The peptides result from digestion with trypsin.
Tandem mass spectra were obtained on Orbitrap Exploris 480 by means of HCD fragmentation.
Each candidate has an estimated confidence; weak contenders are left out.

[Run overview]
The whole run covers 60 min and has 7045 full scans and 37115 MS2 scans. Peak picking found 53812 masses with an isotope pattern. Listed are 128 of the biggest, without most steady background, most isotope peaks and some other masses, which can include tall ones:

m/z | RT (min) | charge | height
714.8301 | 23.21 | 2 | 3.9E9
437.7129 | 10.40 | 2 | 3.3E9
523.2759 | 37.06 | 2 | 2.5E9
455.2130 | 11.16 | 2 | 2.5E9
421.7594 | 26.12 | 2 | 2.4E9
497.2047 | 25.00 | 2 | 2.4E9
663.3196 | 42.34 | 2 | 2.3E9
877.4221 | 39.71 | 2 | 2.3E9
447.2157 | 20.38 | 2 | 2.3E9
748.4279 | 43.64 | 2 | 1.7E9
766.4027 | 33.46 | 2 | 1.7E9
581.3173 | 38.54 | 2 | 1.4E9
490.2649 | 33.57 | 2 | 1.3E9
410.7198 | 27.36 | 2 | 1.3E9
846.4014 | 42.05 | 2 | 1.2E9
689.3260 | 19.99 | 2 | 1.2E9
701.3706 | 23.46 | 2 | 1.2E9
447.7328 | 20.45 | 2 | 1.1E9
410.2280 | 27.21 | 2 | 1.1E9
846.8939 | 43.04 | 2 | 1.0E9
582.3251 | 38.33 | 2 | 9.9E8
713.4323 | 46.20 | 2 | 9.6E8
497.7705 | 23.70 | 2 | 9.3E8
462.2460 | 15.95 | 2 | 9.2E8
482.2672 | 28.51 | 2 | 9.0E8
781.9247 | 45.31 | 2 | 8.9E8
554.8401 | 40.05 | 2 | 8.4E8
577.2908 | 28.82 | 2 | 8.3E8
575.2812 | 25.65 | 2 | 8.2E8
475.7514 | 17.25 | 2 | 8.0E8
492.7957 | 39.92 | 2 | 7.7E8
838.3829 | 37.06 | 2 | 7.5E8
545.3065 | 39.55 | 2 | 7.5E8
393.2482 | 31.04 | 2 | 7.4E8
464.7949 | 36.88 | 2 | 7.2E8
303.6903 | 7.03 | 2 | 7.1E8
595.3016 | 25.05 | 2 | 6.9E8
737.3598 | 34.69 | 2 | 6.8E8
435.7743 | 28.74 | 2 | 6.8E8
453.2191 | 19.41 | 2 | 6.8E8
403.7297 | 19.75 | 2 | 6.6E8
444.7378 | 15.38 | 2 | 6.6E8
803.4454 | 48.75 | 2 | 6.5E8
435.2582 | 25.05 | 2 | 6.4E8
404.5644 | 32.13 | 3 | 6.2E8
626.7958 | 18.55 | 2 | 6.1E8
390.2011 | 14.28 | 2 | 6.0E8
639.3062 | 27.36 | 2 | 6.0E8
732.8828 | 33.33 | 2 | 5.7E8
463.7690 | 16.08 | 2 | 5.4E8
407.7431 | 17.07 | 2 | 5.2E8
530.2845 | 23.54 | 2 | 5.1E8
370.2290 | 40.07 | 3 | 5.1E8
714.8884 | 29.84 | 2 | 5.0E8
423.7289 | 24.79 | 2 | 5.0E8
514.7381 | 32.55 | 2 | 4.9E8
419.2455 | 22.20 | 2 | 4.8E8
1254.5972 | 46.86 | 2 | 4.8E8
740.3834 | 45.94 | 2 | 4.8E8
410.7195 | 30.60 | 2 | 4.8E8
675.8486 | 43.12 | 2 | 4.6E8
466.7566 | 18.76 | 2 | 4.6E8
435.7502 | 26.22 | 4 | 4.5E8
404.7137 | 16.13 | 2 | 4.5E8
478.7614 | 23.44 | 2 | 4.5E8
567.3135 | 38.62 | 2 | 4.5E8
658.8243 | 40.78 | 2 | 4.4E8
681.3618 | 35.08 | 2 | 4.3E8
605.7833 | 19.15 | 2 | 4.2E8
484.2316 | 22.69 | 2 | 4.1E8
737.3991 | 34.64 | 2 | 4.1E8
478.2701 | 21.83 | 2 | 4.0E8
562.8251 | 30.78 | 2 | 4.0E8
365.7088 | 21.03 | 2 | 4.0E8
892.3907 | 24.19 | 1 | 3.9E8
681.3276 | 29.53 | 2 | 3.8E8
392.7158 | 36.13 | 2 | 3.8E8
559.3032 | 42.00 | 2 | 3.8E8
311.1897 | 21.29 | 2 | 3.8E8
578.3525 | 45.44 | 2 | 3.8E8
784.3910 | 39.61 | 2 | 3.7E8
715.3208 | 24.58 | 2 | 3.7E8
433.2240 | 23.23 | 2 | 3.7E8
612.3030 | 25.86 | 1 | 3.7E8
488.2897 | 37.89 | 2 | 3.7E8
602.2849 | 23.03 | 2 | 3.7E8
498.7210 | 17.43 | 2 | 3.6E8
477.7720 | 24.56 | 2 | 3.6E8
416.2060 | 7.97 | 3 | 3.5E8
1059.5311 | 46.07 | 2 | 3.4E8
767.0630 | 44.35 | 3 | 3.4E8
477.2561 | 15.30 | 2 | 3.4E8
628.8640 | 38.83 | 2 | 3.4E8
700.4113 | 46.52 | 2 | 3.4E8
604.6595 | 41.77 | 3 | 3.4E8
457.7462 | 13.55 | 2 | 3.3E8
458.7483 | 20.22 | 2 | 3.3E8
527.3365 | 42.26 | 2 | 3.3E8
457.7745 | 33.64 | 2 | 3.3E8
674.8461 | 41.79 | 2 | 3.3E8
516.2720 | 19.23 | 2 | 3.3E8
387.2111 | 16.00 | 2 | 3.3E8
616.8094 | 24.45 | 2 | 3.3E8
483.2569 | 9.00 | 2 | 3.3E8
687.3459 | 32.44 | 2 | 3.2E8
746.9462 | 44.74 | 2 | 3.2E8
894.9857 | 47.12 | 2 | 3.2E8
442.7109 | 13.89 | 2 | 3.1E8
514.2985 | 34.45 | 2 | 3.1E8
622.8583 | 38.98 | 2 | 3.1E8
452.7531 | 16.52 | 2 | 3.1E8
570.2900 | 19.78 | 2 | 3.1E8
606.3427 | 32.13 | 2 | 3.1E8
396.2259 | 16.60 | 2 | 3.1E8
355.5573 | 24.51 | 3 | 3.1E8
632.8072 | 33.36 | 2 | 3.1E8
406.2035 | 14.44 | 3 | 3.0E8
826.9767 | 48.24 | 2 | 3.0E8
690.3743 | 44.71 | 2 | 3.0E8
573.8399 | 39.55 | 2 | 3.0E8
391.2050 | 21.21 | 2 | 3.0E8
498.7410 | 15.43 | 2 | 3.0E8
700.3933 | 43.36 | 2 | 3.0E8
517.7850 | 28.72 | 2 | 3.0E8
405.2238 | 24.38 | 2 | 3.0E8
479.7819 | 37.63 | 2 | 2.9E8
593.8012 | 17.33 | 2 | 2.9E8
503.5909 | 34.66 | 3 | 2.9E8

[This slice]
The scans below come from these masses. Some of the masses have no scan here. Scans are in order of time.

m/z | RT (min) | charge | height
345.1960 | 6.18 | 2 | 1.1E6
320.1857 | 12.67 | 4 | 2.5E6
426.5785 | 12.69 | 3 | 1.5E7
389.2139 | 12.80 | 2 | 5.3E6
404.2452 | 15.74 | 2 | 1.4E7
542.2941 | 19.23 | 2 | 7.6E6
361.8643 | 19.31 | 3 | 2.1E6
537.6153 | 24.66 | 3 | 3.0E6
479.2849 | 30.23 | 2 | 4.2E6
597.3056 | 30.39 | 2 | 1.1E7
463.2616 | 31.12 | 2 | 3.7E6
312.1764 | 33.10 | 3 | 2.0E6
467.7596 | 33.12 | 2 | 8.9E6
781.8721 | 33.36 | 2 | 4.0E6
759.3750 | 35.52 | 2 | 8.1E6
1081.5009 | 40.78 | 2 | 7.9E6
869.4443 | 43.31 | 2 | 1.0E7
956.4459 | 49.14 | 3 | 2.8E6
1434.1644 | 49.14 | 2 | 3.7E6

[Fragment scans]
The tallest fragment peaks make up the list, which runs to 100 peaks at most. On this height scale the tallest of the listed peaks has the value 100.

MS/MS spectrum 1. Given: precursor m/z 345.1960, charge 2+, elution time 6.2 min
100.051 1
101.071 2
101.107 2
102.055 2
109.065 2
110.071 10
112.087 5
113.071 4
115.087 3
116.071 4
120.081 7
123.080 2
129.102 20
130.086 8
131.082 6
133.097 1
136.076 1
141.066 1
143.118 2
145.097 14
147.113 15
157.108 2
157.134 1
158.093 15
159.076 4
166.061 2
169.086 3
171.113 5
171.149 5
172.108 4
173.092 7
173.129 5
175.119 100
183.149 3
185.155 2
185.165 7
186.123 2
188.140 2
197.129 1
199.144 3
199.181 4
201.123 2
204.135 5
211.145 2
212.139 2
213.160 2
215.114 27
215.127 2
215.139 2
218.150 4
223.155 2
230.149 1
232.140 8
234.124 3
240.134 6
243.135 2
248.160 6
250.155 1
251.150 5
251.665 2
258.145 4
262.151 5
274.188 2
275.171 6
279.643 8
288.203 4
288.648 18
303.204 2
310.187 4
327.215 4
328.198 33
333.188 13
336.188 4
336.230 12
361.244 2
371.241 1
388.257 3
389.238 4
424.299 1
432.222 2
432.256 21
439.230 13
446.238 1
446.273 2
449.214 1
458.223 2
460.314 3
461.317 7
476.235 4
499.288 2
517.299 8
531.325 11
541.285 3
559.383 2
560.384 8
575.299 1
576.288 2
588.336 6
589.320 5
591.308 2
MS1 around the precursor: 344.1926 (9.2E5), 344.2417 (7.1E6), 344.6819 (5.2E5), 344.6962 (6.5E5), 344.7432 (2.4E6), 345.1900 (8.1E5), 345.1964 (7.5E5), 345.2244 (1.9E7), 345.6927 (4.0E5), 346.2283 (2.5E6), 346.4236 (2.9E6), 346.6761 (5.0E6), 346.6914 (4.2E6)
Match: TAELAGK 90%
Fragment annotation:
y1	147.113
y2	204.135
y3	275.171
y4	388.257
y5	517.299
y6	588.336
b2	173.092
y1-H2O	129.102
y1-NH3	130.086
y2-H2O	186.123
y3-NH3	258.145
y5-H2O	499.288
a2	145.097
precursor-H2O^2+	336.188
immonium K	101.107
immonium E	102.055

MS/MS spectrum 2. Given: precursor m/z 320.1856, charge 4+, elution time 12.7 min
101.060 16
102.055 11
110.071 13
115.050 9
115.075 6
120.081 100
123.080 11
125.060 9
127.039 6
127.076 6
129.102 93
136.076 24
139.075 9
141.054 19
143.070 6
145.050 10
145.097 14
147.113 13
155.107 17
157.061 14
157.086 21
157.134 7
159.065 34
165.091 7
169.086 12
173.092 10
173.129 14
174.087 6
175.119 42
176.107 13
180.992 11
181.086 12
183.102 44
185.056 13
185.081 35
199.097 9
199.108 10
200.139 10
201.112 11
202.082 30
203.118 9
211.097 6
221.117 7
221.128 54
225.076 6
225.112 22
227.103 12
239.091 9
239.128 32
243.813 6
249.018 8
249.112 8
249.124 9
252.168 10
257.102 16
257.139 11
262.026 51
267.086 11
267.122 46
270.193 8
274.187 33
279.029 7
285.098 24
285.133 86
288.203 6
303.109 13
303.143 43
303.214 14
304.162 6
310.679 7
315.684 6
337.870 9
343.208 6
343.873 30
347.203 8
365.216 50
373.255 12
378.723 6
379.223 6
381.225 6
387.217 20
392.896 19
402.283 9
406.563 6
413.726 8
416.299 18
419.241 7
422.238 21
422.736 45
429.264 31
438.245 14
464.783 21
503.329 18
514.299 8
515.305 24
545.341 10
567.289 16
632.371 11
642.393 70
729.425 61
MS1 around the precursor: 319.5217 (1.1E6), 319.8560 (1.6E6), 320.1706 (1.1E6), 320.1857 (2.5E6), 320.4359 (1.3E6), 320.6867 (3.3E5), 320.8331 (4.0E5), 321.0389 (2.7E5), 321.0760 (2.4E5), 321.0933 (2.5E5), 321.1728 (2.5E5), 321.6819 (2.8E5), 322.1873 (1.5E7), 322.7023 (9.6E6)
Match: TFTAKPETVKR 99%
Fragment annotation:
y1	175.119
y2	303.214
y3	402.283
y4	503.329
y4^2+	252.168
y5	632.371
y6	729.425
y6^2+	365.216
y6^3+	243.813
y7^2+	429.264
y8^2+	464.783
y9^2+	515.305
y9^3+	343.873
y10^3+	392.896
b2	249.124
a2	221.128
precursor-H2O^4+	315.684
immonium E	102.055
immonium F	120.081

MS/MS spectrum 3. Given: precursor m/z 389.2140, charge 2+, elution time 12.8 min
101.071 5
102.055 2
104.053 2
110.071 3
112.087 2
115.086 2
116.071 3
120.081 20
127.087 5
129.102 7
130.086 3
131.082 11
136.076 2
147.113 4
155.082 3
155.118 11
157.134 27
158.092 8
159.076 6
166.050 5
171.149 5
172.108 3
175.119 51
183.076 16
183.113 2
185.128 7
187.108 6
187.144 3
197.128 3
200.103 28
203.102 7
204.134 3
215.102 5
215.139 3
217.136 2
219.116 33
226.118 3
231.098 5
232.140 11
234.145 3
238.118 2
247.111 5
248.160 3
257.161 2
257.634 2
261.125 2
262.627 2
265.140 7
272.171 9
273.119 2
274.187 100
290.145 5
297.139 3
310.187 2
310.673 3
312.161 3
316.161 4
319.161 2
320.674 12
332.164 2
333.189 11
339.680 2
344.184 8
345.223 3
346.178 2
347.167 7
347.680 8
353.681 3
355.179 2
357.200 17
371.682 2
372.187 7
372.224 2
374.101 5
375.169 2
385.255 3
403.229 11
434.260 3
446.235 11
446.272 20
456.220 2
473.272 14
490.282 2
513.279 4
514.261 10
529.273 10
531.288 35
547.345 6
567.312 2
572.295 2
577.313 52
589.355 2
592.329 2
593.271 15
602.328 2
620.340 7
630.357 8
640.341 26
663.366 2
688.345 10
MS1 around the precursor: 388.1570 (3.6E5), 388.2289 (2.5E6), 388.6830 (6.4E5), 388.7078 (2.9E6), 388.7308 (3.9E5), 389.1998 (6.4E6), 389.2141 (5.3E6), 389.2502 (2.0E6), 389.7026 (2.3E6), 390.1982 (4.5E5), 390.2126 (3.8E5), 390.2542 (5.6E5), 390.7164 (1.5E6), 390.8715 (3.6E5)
Match: VFEGIGR 75% or anything else 25%
Fragment annotation:
y1	175.119
y2	232.140
y3	345.223
y5	531.288
y6^2+	339.680
y1-NH3	158.092
y5-H2O	513.279
y5-NH3	514.261
y5-NH3^2+	257.634
immonium E	102.055
immonium R-NH3	112.087
immonium F	120.081

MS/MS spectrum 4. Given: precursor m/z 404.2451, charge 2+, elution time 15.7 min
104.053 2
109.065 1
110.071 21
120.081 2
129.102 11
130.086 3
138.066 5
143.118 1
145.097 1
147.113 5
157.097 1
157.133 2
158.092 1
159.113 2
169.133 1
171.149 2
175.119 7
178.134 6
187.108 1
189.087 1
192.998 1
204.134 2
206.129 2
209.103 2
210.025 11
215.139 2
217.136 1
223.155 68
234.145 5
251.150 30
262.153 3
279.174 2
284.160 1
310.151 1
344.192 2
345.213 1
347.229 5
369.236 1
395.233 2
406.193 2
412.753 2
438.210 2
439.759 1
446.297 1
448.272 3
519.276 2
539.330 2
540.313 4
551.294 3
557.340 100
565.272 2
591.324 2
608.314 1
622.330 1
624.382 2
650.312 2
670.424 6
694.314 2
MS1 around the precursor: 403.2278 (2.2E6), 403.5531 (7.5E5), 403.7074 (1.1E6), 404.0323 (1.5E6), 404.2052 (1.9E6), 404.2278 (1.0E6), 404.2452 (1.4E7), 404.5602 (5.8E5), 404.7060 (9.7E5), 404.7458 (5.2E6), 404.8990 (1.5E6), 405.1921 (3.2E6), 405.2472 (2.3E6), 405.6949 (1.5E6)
Match: no reliable match

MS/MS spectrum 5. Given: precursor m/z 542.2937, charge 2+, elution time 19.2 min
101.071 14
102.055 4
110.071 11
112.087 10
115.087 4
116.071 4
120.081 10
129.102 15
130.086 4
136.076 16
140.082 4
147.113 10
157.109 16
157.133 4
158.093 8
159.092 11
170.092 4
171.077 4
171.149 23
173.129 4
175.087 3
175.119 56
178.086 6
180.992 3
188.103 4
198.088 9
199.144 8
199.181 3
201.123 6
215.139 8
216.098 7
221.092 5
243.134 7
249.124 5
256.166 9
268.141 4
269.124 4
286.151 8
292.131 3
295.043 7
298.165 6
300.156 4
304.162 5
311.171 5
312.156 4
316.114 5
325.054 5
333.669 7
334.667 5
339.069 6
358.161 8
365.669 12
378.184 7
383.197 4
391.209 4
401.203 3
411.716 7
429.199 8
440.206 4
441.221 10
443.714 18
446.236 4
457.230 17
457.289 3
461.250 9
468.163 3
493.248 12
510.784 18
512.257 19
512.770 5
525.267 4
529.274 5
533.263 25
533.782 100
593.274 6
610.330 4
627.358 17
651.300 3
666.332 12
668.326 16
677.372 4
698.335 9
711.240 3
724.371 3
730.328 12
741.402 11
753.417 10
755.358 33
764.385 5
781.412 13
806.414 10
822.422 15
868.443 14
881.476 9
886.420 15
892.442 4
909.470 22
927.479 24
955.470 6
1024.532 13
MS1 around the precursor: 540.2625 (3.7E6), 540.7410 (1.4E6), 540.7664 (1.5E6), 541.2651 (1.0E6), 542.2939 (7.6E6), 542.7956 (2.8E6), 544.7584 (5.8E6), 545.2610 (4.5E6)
Match: RWNPNIQR 99%
Fragment annotation:
y1	175.119
y5	627.358
y6	741.402
y7	927.479
b3	457.230
b5	668.326
b5^2+	334.667
b6	781.412
b6^2+	391.209
b7	909.470
y1-H2O	157.109
y1-NH3	158.093
y2-NH3	286.151
y5-NH3	610.330
y6-NH3	724.371
b3-NH3	440.206
b5-NH3	651.300
b6-NH3	764.385
b7-NH3	892.442
b7-H2O^2+	446.236
a6	753.417
a7	881.476
precursor-NH3^2+	533.782
immonium Q	101.071
immonium R-NH3	112.087
immonium W	159.092

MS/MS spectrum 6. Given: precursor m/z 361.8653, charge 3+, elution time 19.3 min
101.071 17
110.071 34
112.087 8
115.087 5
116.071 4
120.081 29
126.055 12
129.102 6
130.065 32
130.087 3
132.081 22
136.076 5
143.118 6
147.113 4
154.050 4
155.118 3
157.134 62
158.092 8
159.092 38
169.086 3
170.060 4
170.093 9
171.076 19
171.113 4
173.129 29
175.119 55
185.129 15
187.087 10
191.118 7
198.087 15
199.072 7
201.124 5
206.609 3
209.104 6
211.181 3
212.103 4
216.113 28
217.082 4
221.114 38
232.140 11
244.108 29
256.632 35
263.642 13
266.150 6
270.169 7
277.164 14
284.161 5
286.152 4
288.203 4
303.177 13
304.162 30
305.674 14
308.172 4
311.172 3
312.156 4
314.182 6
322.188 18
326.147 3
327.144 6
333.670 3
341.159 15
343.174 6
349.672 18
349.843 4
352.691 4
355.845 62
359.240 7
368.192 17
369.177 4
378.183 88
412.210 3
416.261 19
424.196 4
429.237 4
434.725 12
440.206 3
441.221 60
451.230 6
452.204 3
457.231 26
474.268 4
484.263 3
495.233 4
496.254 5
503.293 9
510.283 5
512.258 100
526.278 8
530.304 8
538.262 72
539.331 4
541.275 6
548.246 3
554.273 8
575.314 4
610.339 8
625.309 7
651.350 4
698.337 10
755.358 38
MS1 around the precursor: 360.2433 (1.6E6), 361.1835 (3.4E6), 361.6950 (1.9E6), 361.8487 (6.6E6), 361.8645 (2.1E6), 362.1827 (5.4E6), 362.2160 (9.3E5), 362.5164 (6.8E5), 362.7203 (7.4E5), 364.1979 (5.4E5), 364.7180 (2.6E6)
Match: RWNPNIQR 90%
Fragment annotation:
y1	175.119
y2	303.177
y3	416.261
y4	530.304
y5^2+	314.182
b3	457.231
y1-NH3	158.092
y2-NH3	286.152
b3-NH3	440.206
a3	429.237
immonium Q	101.071
immonium R-NH3	112.087
immonium W	159.092

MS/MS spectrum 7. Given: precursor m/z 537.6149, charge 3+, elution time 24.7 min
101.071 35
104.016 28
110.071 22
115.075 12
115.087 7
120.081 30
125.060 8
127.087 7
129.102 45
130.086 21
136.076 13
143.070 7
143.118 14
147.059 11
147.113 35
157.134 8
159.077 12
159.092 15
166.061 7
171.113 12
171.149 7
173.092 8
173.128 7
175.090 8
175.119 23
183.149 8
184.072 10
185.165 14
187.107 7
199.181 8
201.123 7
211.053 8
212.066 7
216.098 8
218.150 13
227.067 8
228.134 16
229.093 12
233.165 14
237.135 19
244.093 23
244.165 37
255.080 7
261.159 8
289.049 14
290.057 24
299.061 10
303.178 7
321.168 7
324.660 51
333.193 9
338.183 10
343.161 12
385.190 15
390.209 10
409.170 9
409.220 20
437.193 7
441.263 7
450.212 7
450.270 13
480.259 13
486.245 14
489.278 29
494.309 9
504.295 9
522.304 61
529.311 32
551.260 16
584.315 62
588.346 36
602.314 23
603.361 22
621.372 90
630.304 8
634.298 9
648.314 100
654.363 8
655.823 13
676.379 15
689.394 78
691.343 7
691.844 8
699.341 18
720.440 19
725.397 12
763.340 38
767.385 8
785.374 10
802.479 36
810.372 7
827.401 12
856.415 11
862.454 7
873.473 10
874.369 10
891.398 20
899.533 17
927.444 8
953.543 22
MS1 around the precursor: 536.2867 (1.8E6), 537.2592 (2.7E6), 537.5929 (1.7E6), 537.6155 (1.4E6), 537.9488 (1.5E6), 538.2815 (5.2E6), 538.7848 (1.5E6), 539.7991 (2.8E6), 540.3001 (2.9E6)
Match: VHTAIVVQDPTM[Oxidation]QR 99%
Fragment annotation:
y1	175.119
y2	303.178
y3	450.212
y4	551.260
y5	648.314
y5^2+	324.660
y6	763.340
y7	891.398
b2	237.135
b3	338.183
b4	409.220
b5	522.304
b6	621.372
b7	720.440
y5-CH4SO	584.315
y5-H2O	630.304
y6-CH4SO	699.341
y7-CH4SO	827.401
y7-NH3	874.369
y7-H2O^2+	437.193
b5-H2O	504.295
b6-H2O	603.361
a5	494.309
int VQD	343.161
immonium Q	101.071
immonium H	110.071

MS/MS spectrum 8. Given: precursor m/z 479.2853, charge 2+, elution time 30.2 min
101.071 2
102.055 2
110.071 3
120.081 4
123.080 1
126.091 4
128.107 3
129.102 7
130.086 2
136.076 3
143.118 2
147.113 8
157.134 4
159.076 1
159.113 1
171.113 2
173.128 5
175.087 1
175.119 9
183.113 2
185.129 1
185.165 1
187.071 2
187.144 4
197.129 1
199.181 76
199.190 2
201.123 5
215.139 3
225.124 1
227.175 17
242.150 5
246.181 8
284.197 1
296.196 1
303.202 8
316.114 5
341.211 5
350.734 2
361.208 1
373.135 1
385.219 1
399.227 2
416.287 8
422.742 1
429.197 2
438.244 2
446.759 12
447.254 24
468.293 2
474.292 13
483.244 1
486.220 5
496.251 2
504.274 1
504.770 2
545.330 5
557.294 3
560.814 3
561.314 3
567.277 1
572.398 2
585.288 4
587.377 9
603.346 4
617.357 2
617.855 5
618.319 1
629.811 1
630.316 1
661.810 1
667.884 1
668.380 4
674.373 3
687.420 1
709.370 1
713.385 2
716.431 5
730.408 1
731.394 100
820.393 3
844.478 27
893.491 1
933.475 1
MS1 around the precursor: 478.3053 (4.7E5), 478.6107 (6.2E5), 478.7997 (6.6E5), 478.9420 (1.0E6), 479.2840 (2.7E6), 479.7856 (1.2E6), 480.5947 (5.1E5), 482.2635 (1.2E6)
Match: IIGEQ[Deamidated]LGVK 99%
Fragment annotation:
y1	147.113
y2	246.181
y3	303.202
y4	416.287
y5	545.330
y6	674.373
y7	731.394
y8	844.478
y8^2+	422.742
b2	227.175
b3	284.197
y1-H2O	129.102
y1-NH3	130.086
y7-H2O	713.385
a2	199.181
int IG-CO	143.118
int GE-CO	159.076
int IG	171.113
int GE	187.071
int GEQ[Deamidated]	316.114
int Q[Deamidated]LGV	399.227
int IGEQ[Deamidated]	429.197
immonium E	102.055

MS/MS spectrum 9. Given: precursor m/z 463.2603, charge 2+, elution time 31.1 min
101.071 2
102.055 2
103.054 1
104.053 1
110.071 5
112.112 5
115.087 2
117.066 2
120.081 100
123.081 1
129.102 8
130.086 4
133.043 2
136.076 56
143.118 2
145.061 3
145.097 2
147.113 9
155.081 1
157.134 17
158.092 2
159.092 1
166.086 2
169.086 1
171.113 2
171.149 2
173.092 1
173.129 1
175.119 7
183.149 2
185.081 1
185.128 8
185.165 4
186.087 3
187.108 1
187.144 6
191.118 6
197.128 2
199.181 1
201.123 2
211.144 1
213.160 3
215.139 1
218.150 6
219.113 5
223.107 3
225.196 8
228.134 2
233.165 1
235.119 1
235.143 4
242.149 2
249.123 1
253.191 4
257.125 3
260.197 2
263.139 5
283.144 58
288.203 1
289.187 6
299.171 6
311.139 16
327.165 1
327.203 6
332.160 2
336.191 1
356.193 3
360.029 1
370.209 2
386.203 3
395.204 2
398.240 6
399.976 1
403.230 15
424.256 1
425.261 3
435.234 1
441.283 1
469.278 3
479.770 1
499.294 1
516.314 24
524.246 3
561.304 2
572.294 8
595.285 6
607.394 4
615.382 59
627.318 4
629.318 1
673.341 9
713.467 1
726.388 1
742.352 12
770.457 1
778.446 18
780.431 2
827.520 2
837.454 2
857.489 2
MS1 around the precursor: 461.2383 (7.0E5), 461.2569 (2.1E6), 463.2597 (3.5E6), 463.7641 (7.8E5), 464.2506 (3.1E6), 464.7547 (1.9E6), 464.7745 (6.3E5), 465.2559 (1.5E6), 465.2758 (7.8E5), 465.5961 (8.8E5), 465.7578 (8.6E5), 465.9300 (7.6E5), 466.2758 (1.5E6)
Match: FYVINAAK 99%
Fragment annotation:
y1	147.113
y2	218.150
y3	289.187
y4	403.230
y5	516.314
y6	615.382
y7	778.446
b2	311.139
y1-H2O	129.102
y1-NH3	130.086
y2-NH3	201.123
y4-NH3	386.203
a2	283.144
int NA-CO	158.092
int VI-CO	185.165
int NA	186.087
int VI	213.160
int IN	228.134
int YV-CO	235.143
int NAA	257.125
int YV	263.139
int INA	299.171
int VIN	327.203
int INAA	370.209
int VINA	398.240
immonium F	120.081
immonium Y	136.076

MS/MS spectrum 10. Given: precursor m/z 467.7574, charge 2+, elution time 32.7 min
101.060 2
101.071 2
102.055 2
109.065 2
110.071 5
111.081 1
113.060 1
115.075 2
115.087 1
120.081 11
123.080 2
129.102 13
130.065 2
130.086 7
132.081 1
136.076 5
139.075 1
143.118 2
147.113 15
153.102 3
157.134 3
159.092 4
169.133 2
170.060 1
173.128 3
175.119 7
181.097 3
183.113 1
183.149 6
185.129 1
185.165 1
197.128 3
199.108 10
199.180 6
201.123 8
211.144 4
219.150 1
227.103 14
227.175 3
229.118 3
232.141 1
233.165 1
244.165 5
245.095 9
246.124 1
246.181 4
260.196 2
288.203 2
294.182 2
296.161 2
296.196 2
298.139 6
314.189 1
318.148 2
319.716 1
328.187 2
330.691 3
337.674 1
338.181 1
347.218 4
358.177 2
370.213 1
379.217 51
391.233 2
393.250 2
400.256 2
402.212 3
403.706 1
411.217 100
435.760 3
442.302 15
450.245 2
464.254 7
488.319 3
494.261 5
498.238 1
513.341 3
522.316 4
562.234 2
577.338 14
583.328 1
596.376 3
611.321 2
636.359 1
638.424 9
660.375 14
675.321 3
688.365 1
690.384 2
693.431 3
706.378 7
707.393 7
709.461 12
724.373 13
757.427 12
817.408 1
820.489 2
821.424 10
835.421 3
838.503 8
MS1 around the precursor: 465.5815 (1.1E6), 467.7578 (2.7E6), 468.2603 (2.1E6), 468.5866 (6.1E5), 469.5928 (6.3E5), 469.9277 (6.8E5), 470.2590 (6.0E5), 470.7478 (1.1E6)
Match: IPM[Oxidation]LGM[Oxidation]IK 99%
Fragment annotation:
y1	147.113
y2	260.196
y4	464.254
y5	577.338
y6	724.373
y7	821.424
y7^2+	411.217
b2	211.144
b3	358.177
b6	675.321
y1-H2O	129.102
y1-NH3	130.086
y4-CH4SO	400.256
y5-CH4SO	513.341
y6-CH4SO	660.375
y7-CH4SO	757.427
y7-CH4SO^2+	379.217
b3-CH4SO	294.182
b6-CH4SO	611.321
a2	183.149
precursor-CH4SO^2+	435.760
int M[Oxidation]LG	318.148
int PM[Oxidation]LGM[Oxidation]	562.234

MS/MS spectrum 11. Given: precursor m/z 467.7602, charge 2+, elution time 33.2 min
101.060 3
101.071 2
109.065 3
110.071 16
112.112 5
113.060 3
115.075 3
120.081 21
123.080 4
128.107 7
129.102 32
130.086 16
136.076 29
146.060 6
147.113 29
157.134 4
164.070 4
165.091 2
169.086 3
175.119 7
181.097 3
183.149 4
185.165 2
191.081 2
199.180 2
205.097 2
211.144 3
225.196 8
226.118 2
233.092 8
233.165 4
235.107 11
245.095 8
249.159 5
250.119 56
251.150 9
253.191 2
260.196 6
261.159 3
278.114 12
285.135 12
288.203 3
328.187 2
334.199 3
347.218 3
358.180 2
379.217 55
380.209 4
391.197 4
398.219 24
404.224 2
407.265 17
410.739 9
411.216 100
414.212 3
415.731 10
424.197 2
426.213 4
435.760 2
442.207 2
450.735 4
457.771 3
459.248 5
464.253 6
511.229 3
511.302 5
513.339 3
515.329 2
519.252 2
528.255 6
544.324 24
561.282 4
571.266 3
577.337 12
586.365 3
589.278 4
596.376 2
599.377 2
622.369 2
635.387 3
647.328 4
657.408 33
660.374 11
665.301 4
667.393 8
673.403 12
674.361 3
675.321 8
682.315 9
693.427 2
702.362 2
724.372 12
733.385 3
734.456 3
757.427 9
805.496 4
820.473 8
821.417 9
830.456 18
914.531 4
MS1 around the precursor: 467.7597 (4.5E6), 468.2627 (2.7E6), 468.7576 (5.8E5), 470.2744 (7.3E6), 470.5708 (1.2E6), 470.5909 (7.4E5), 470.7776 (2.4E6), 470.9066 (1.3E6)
The same precursor as scan 10. Recurring here: that scan's b3, b6, y1, y2, y4, y5, y6 and y7^2+.
Match: IPM[Oxidation]LGM[Oxidation]IK 99%
Fragment annotation:
y1	147.113
y2	260.196
y4	464.253
y5	577.337
y6	724.372
y7^2+	411.216
b2	211.144
b3	358.180
b6	675.321
y1-H2O	129.102
y1-NH3	130.086
y5-CH4SO	513.339
y6-CH4SO	660.374
y7-CH4SO	757.427
y7-CH4SO^2+	379.217
b4-CH4SO	407.265
a2	183.149
a6	647.328
precursor-CH4SO^2+	435.760
precursor-NH3^2+	459.248

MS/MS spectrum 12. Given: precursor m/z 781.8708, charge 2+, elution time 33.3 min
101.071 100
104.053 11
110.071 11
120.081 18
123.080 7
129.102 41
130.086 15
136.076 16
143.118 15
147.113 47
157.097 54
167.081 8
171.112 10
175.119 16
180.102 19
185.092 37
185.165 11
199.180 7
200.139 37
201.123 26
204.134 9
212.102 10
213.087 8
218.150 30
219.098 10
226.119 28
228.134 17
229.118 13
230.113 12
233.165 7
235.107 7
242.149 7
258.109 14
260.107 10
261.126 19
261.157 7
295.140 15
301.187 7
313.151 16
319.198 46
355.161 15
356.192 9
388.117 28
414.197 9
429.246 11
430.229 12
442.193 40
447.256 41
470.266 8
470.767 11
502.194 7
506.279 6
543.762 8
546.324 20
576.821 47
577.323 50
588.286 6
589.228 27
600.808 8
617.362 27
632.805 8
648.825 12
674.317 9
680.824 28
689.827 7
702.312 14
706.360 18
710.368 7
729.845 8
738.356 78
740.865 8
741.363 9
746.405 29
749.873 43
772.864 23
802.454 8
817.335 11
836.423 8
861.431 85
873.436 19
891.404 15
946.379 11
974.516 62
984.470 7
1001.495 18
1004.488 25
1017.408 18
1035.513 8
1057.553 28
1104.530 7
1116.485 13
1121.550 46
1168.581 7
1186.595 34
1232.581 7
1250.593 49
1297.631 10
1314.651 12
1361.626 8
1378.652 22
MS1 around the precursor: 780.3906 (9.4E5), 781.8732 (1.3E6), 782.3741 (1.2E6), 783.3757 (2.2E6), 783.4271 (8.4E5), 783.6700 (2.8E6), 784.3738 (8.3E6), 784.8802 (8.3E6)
Match: SPQEM[Oxidation]IDEAVQTAK 99%
Fragment annotation:
y1	147.113
y2	218.150
y3	319.198
y4	447.256
y5	546.324
y6	617.362
y7	746.405
y8	861.431
y9	974.516
y10	1121.550
y11	1250.593
y12	1378.652
y12^2+	689.827
y13^2+	738.356
b2	185.092
b3	313.151
b4	442.193
b5	589.228
b6	702.312
b7	817.335
b8	946.379
b10	1116.485
y1-H2O	129.102
y1-NH3	130.086
y2-H2O	200.139
y2-NH3	201.123
y3-H2O	301.187
y4-H2O	429.246
y4-NH3	430.229
y10-CH4SO	1057.553
y10-NH3	1104.530
y11-CH4SO	1186.595
y11-H2O	1232.581
y12-CH4SO	1314.651
y12-NH3	1361.626
y12-H2O^2+	680.824
y13-CH4SO^2+	706.360
y13-NH3^2+	729.845
b2-H2O	167.081
b3-H2O	295.140
a2	157.097
a4	414.197
a6	674.317
precursor-CH4SO^2+	749.873
precursor-H2O^2+	772.864
int AV-CO	143.118
int AV	171.112
int QT-H2O	212.102
int PQ	226.119
int VQ	228.134
int ID	229.118
int QT	230.113
int QE	258.109
int M[Oxidation]I	261.126
int PQE	355.161
int PQEM[Oxidation]	502.194
immonium Q	101.071
immonium M	104.053

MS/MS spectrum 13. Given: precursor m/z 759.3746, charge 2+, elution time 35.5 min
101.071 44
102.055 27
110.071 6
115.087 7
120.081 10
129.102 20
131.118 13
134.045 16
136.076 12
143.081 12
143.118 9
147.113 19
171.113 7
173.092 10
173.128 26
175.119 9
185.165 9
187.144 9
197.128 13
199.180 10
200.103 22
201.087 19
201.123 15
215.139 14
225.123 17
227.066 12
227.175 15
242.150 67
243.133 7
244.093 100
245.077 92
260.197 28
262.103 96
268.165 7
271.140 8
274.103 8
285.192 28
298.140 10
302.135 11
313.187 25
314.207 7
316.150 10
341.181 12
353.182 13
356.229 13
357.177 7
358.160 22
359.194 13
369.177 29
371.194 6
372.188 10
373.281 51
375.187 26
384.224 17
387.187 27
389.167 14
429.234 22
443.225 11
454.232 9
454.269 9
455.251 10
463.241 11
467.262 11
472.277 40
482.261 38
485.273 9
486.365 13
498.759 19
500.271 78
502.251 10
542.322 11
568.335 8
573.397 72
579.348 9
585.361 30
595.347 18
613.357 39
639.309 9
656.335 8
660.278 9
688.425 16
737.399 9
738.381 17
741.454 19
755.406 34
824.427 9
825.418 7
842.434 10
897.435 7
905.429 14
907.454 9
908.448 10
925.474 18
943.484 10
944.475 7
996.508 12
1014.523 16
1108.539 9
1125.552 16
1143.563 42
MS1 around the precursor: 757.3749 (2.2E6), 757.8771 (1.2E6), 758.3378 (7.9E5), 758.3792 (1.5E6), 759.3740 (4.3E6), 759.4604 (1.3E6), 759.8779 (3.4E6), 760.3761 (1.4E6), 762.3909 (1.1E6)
Match: AAGLATGNVSTAELQD 99%
Fragment annotation:
y1	134.045
y2	262.103
y3	375.187
b2	143.081
b3	200.103
b4	313.187
b5	384.224
b6	485.273
b8	656.335
b9	755.406
b10	842.434
b11	943.484
b12	1014.523
b13	1143.563
y2-H2O	244.093
y2-NH3	245.077
y3-H2O	357.177
y3-NH3	358.160
b6-H2O	467.262
b8-NH3	639.309
b9-H2O	737.399
b9-NH3	738.381
b10-H2O	824.427
b11-H2O	925.474
b12-H2O	996.508
b13-H2O	1125.552
a2	115.087
a4	285.192
a5	356.229
int AGL	242.150
int GNV	271.140
int TAE	302.135
int ELQ-H2O	353.182
int VSTA	359.194
int ELQ	371.194
int TGNV	372.188
int STAE	389.167
immonium Q	101.071
immonium E	102.055

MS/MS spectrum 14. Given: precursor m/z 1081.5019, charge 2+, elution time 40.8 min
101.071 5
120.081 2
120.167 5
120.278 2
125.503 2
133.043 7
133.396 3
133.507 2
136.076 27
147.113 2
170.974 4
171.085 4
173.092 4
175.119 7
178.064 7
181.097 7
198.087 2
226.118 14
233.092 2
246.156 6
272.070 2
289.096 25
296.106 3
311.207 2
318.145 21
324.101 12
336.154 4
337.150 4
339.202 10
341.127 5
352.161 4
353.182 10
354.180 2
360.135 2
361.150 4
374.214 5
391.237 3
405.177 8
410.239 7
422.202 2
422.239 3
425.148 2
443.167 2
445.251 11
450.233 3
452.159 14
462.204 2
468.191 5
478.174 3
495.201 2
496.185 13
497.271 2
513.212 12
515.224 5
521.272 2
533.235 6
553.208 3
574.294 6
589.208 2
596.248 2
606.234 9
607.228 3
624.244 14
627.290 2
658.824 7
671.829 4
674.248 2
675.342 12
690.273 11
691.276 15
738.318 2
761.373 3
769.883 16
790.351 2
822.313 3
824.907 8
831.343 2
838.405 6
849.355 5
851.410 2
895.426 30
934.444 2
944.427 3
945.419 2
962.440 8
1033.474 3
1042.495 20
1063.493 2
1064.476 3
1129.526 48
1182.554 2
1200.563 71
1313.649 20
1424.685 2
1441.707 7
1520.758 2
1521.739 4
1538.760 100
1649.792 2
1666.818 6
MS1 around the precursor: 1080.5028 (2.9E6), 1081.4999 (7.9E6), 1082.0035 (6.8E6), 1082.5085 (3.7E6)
Match: ATYC[Carbamidomethyl]QPQIASFGYTEAQAR 99%
Fragment annotation:
y1	175.119
y2	246.156
y3	374.214
y4	445.251
y5	574.294
y6	675.342
y7	838.405
y8	895.426
y9	1042.495
y10	1129.526
y11	1200.563
y12	1313.649
y13	1441.707
y14	1538.760
y14^2+	769.883
y15	1666.818
b2	173.092
b3	336.154
b4	496.185
b5	624.244
b7	849.355
b8	962.440
b9	1033.474
y11-H2O	1182.554
y13-NH3	1424.685
y14-H2O	1520.758
y14-NH3	1521.739
y14-NH3^2+	761.373
y15-NH3	1649.792
y15-H2O^2+	824.907
b3-H2O	318.145
b4-H2O	478.174
b5-H2O	606.234
b7-H2O	831.343
b8-H2O	944.427
b8-NH3	945.419
a4	468.191
a5	596.248
a8	934.444
int QP	226.118
int C[Carbamidomethyl]Q	289.096
int YC[Carbamidomethyl]-CO	296.106
int YC[Carbamidomethyl]	324.101
int PQI	339.202
int QPQ	354.180
int PQIA	410.239
int TYC[Carbamidomethyl]	425.148
int YC[Carbamidomethyl]Q	452.159
int PQIAS	497.271
int TYC[Carbamidomethyl]Q	553.208
immonium Q	101.071
immonium F	120.081
immonium C(cam)	133.043
immonium Y	136.076

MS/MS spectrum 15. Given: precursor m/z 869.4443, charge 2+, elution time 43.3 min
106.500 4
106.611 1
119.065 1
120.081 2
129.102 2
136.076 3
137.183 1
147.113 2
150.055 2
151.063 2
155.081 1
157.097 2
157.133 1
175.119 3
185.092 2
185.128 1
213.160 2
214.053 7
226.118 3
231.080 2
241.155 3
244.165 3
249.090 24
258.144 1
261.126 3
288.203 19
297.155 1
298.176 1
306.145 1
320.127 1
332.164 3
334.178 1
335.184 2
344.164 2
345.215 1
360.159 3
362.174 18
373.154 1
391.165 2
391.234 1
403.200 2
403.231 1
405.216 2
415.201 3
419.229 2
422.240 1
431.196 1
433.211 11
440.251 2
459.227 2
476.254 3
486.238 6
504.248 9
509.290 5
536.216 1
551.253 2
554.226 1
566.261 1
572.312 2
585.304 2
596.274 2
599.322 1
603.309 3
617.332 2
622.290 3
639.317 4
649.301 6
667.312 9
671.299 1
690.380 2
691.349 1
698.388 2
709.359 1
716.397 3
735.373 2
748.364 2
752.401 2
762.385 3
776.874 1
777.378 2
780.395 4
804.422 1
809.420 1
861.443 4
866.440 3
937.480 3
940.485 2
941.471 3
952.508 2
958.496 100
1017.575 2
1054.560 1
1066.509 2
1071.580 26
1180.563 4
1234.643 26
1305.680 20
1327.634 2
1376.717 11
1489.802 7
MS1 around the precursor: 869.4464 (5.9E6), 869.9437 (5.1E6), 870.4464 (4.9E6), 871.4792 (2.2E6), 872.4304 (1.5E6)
Match: TM[Oxidation]LAAYLPGNSTVDLR 99%
Fragment annotation:
y1	175.119
y2	288.203
y3	403.231
y6	690.380
y7	804.422
y8	861.443
y9	958.496
y10	1071.580
y11	1234.643
y12	1305.680
y13	1376.717
y14	1489.802
b2	249.090
b3	362.174
b4	433.211
b5	504.248
b6	667.312
b7	780.395
y9-H2O	940.485
y9-NH3	941.471
y10-NH3	1054.560
b2-CH4SO	185.092
b2-H2O	231.080
b3-CH4SO	298.176
b3-H2O	344.164
b4-H2O	415.201
b5-CH4SO	440.251
b5-H2O	486.238
b6-H2O	649.301
b7-CH4SO	716.397
b7-H2O	762.385
a3	334.178
a4	405.216
a5	476.254
a6	639.317
a7	752.401
int PG	155.081
int LA-CO	157.133
int LA	185.128
int M[Oxidation]L	261.126
int AAY	306.145
int M[Oxidation]LA	332.164
int M[Oxidation]LAA	403.200
int LAAY	419.229
immonium Y	136.076

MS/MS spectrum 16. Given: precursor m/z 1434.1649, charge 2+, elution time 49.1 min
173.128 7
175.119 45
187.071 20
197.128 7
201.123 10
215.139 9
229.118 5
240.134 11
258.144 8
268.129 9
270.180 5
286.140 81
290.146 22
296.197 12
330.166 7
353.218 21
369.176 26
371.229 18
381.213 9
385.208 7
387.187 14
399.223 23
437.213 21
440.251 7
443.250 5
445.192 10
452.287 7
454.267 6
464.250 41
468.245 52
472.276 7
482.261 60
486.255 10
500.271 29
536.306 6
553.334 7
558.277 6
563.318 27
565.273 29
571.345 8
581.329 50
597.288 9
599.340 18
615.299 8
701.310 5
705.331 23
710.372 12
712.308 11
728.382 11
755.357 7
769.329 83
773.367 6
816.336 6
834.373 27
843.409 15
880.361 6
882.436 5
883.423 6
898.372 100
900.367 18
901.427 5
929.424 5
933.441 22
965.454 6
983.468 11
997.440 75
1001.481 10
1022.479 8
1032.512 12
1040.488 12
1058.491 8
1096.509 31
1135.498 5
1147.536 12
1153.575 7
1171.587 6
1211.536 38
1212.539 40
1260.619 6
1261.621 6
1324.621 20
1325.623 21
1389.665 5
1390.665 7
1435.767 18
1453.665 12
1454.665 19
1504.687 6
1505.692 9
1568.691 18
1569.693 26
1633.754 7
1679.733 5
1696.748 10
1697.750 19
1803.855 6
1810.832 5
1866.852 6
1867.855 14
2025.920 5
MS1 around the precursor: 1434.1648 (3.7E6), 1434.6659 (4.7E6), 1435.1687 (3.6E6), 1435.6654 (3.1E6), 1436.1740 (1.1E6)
Match: EGVITVEDGTGLQDELDVVEGM[Oxidation]QFDR 99%
Fragment annotation:
y1	175.119
y2	290.146
y3	437.213
y4	565.273
y5	712.308
y6	769.329
y7	898.372
y8	997.440
y9	1096.509
y10	1211.536
y11	1324.621
y12	1453.665
y13	1568.691
y14	1696.748
y16	1866.852
b2	187.071
b3	286.140
b4	399.223
b5	500.271
b6	599.340
b7	728.382
b8	843.409
b10	1001.481
b11	1058.491
b12	1171.587
y6-CH4SO	705.331
y7-CH4SO	834.373
y7-H2O	880.361
y8-CH4SO	933.441
y9-CH4SO	1032.512
y10-CH4SO	1147.536
y11-CH4SO	1260.619
y12-CH4SO	1389.665
y13-CH4SO	1504.687
y14-NH3	1679.733
b3-H2O	268.129
b4-H2O	381.213
b5-H2O	482.261
b6-H2O	581.329
b7-H2O	710.372
b10-H2O	983.468
b11-H2O	1040.488
b12-H2O	1153.575
a3	258.144
a4	371.229
a5	472.276
a6	571.345
int TV-CO	173.128
int IT-H2O	197.128
int TV	201.123
int IT	215.139
int VE	229.118
int GVI	270.180
int TVE	330.166
int VVEG	385.208
int ITVE	443.250
int TVED	445.192
y10 isotope	1212.539
y11-CH4SO isotope	1261.621
y11 isotope	1325.623
y12-CH4SO isotope	1390.665
y12 isotope	1454.665
y13-CH4SO isotope	1505.692
y13 isotope	1569.693
y14 isotope	1697.750
y16 isotope	1867.855

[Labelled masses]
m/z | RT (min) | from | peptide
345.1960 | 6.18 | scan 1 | TAELAGK
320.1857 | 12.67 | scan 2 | TFTAKPETVKR
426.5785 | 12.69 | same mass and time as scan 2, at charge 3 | TFTAKPETVKR
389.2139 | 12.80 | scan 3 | VFEGIGR (uncertain)
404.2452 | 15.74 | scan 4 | unknown
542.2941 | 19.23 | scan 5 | RWNPNIQR
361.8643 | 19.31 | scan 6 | RWNPNIQR
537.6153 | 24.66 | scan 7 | VHTAIVVQDPTM[Oxidation]QR
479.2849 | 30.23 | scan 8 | IIGEQ[Deamidated]LGVK
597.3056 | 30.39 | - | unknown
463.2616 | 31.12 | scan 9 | FYVINAAK
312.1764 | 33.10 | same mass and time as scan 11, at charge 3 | IPM[Oxidation]LGM[Oxidation]IK
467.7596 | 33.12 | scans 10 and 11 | IPM[Oxidation]LGM[Oxidation]IK
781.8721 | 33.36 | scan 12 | SPQEM[Oxidation]IDEAVQTAK
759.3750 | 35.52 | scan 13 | AAGLATGNVSTAELQD
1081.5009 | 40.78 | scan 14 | ATYC[Carbamidomethyl]QPQIASFGYTEAQAR
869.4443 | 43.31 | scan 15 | TM[Oxidation]LAAYLPGNSTVDLR
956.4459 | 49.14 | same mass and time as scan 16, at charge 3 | EGVITVEDGTGLQDELDVVEGM[Oxidation]QFDR
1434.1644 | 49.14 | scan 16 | EGVITVEDGTGLQDELDVVEGM[Oxidation]QFDR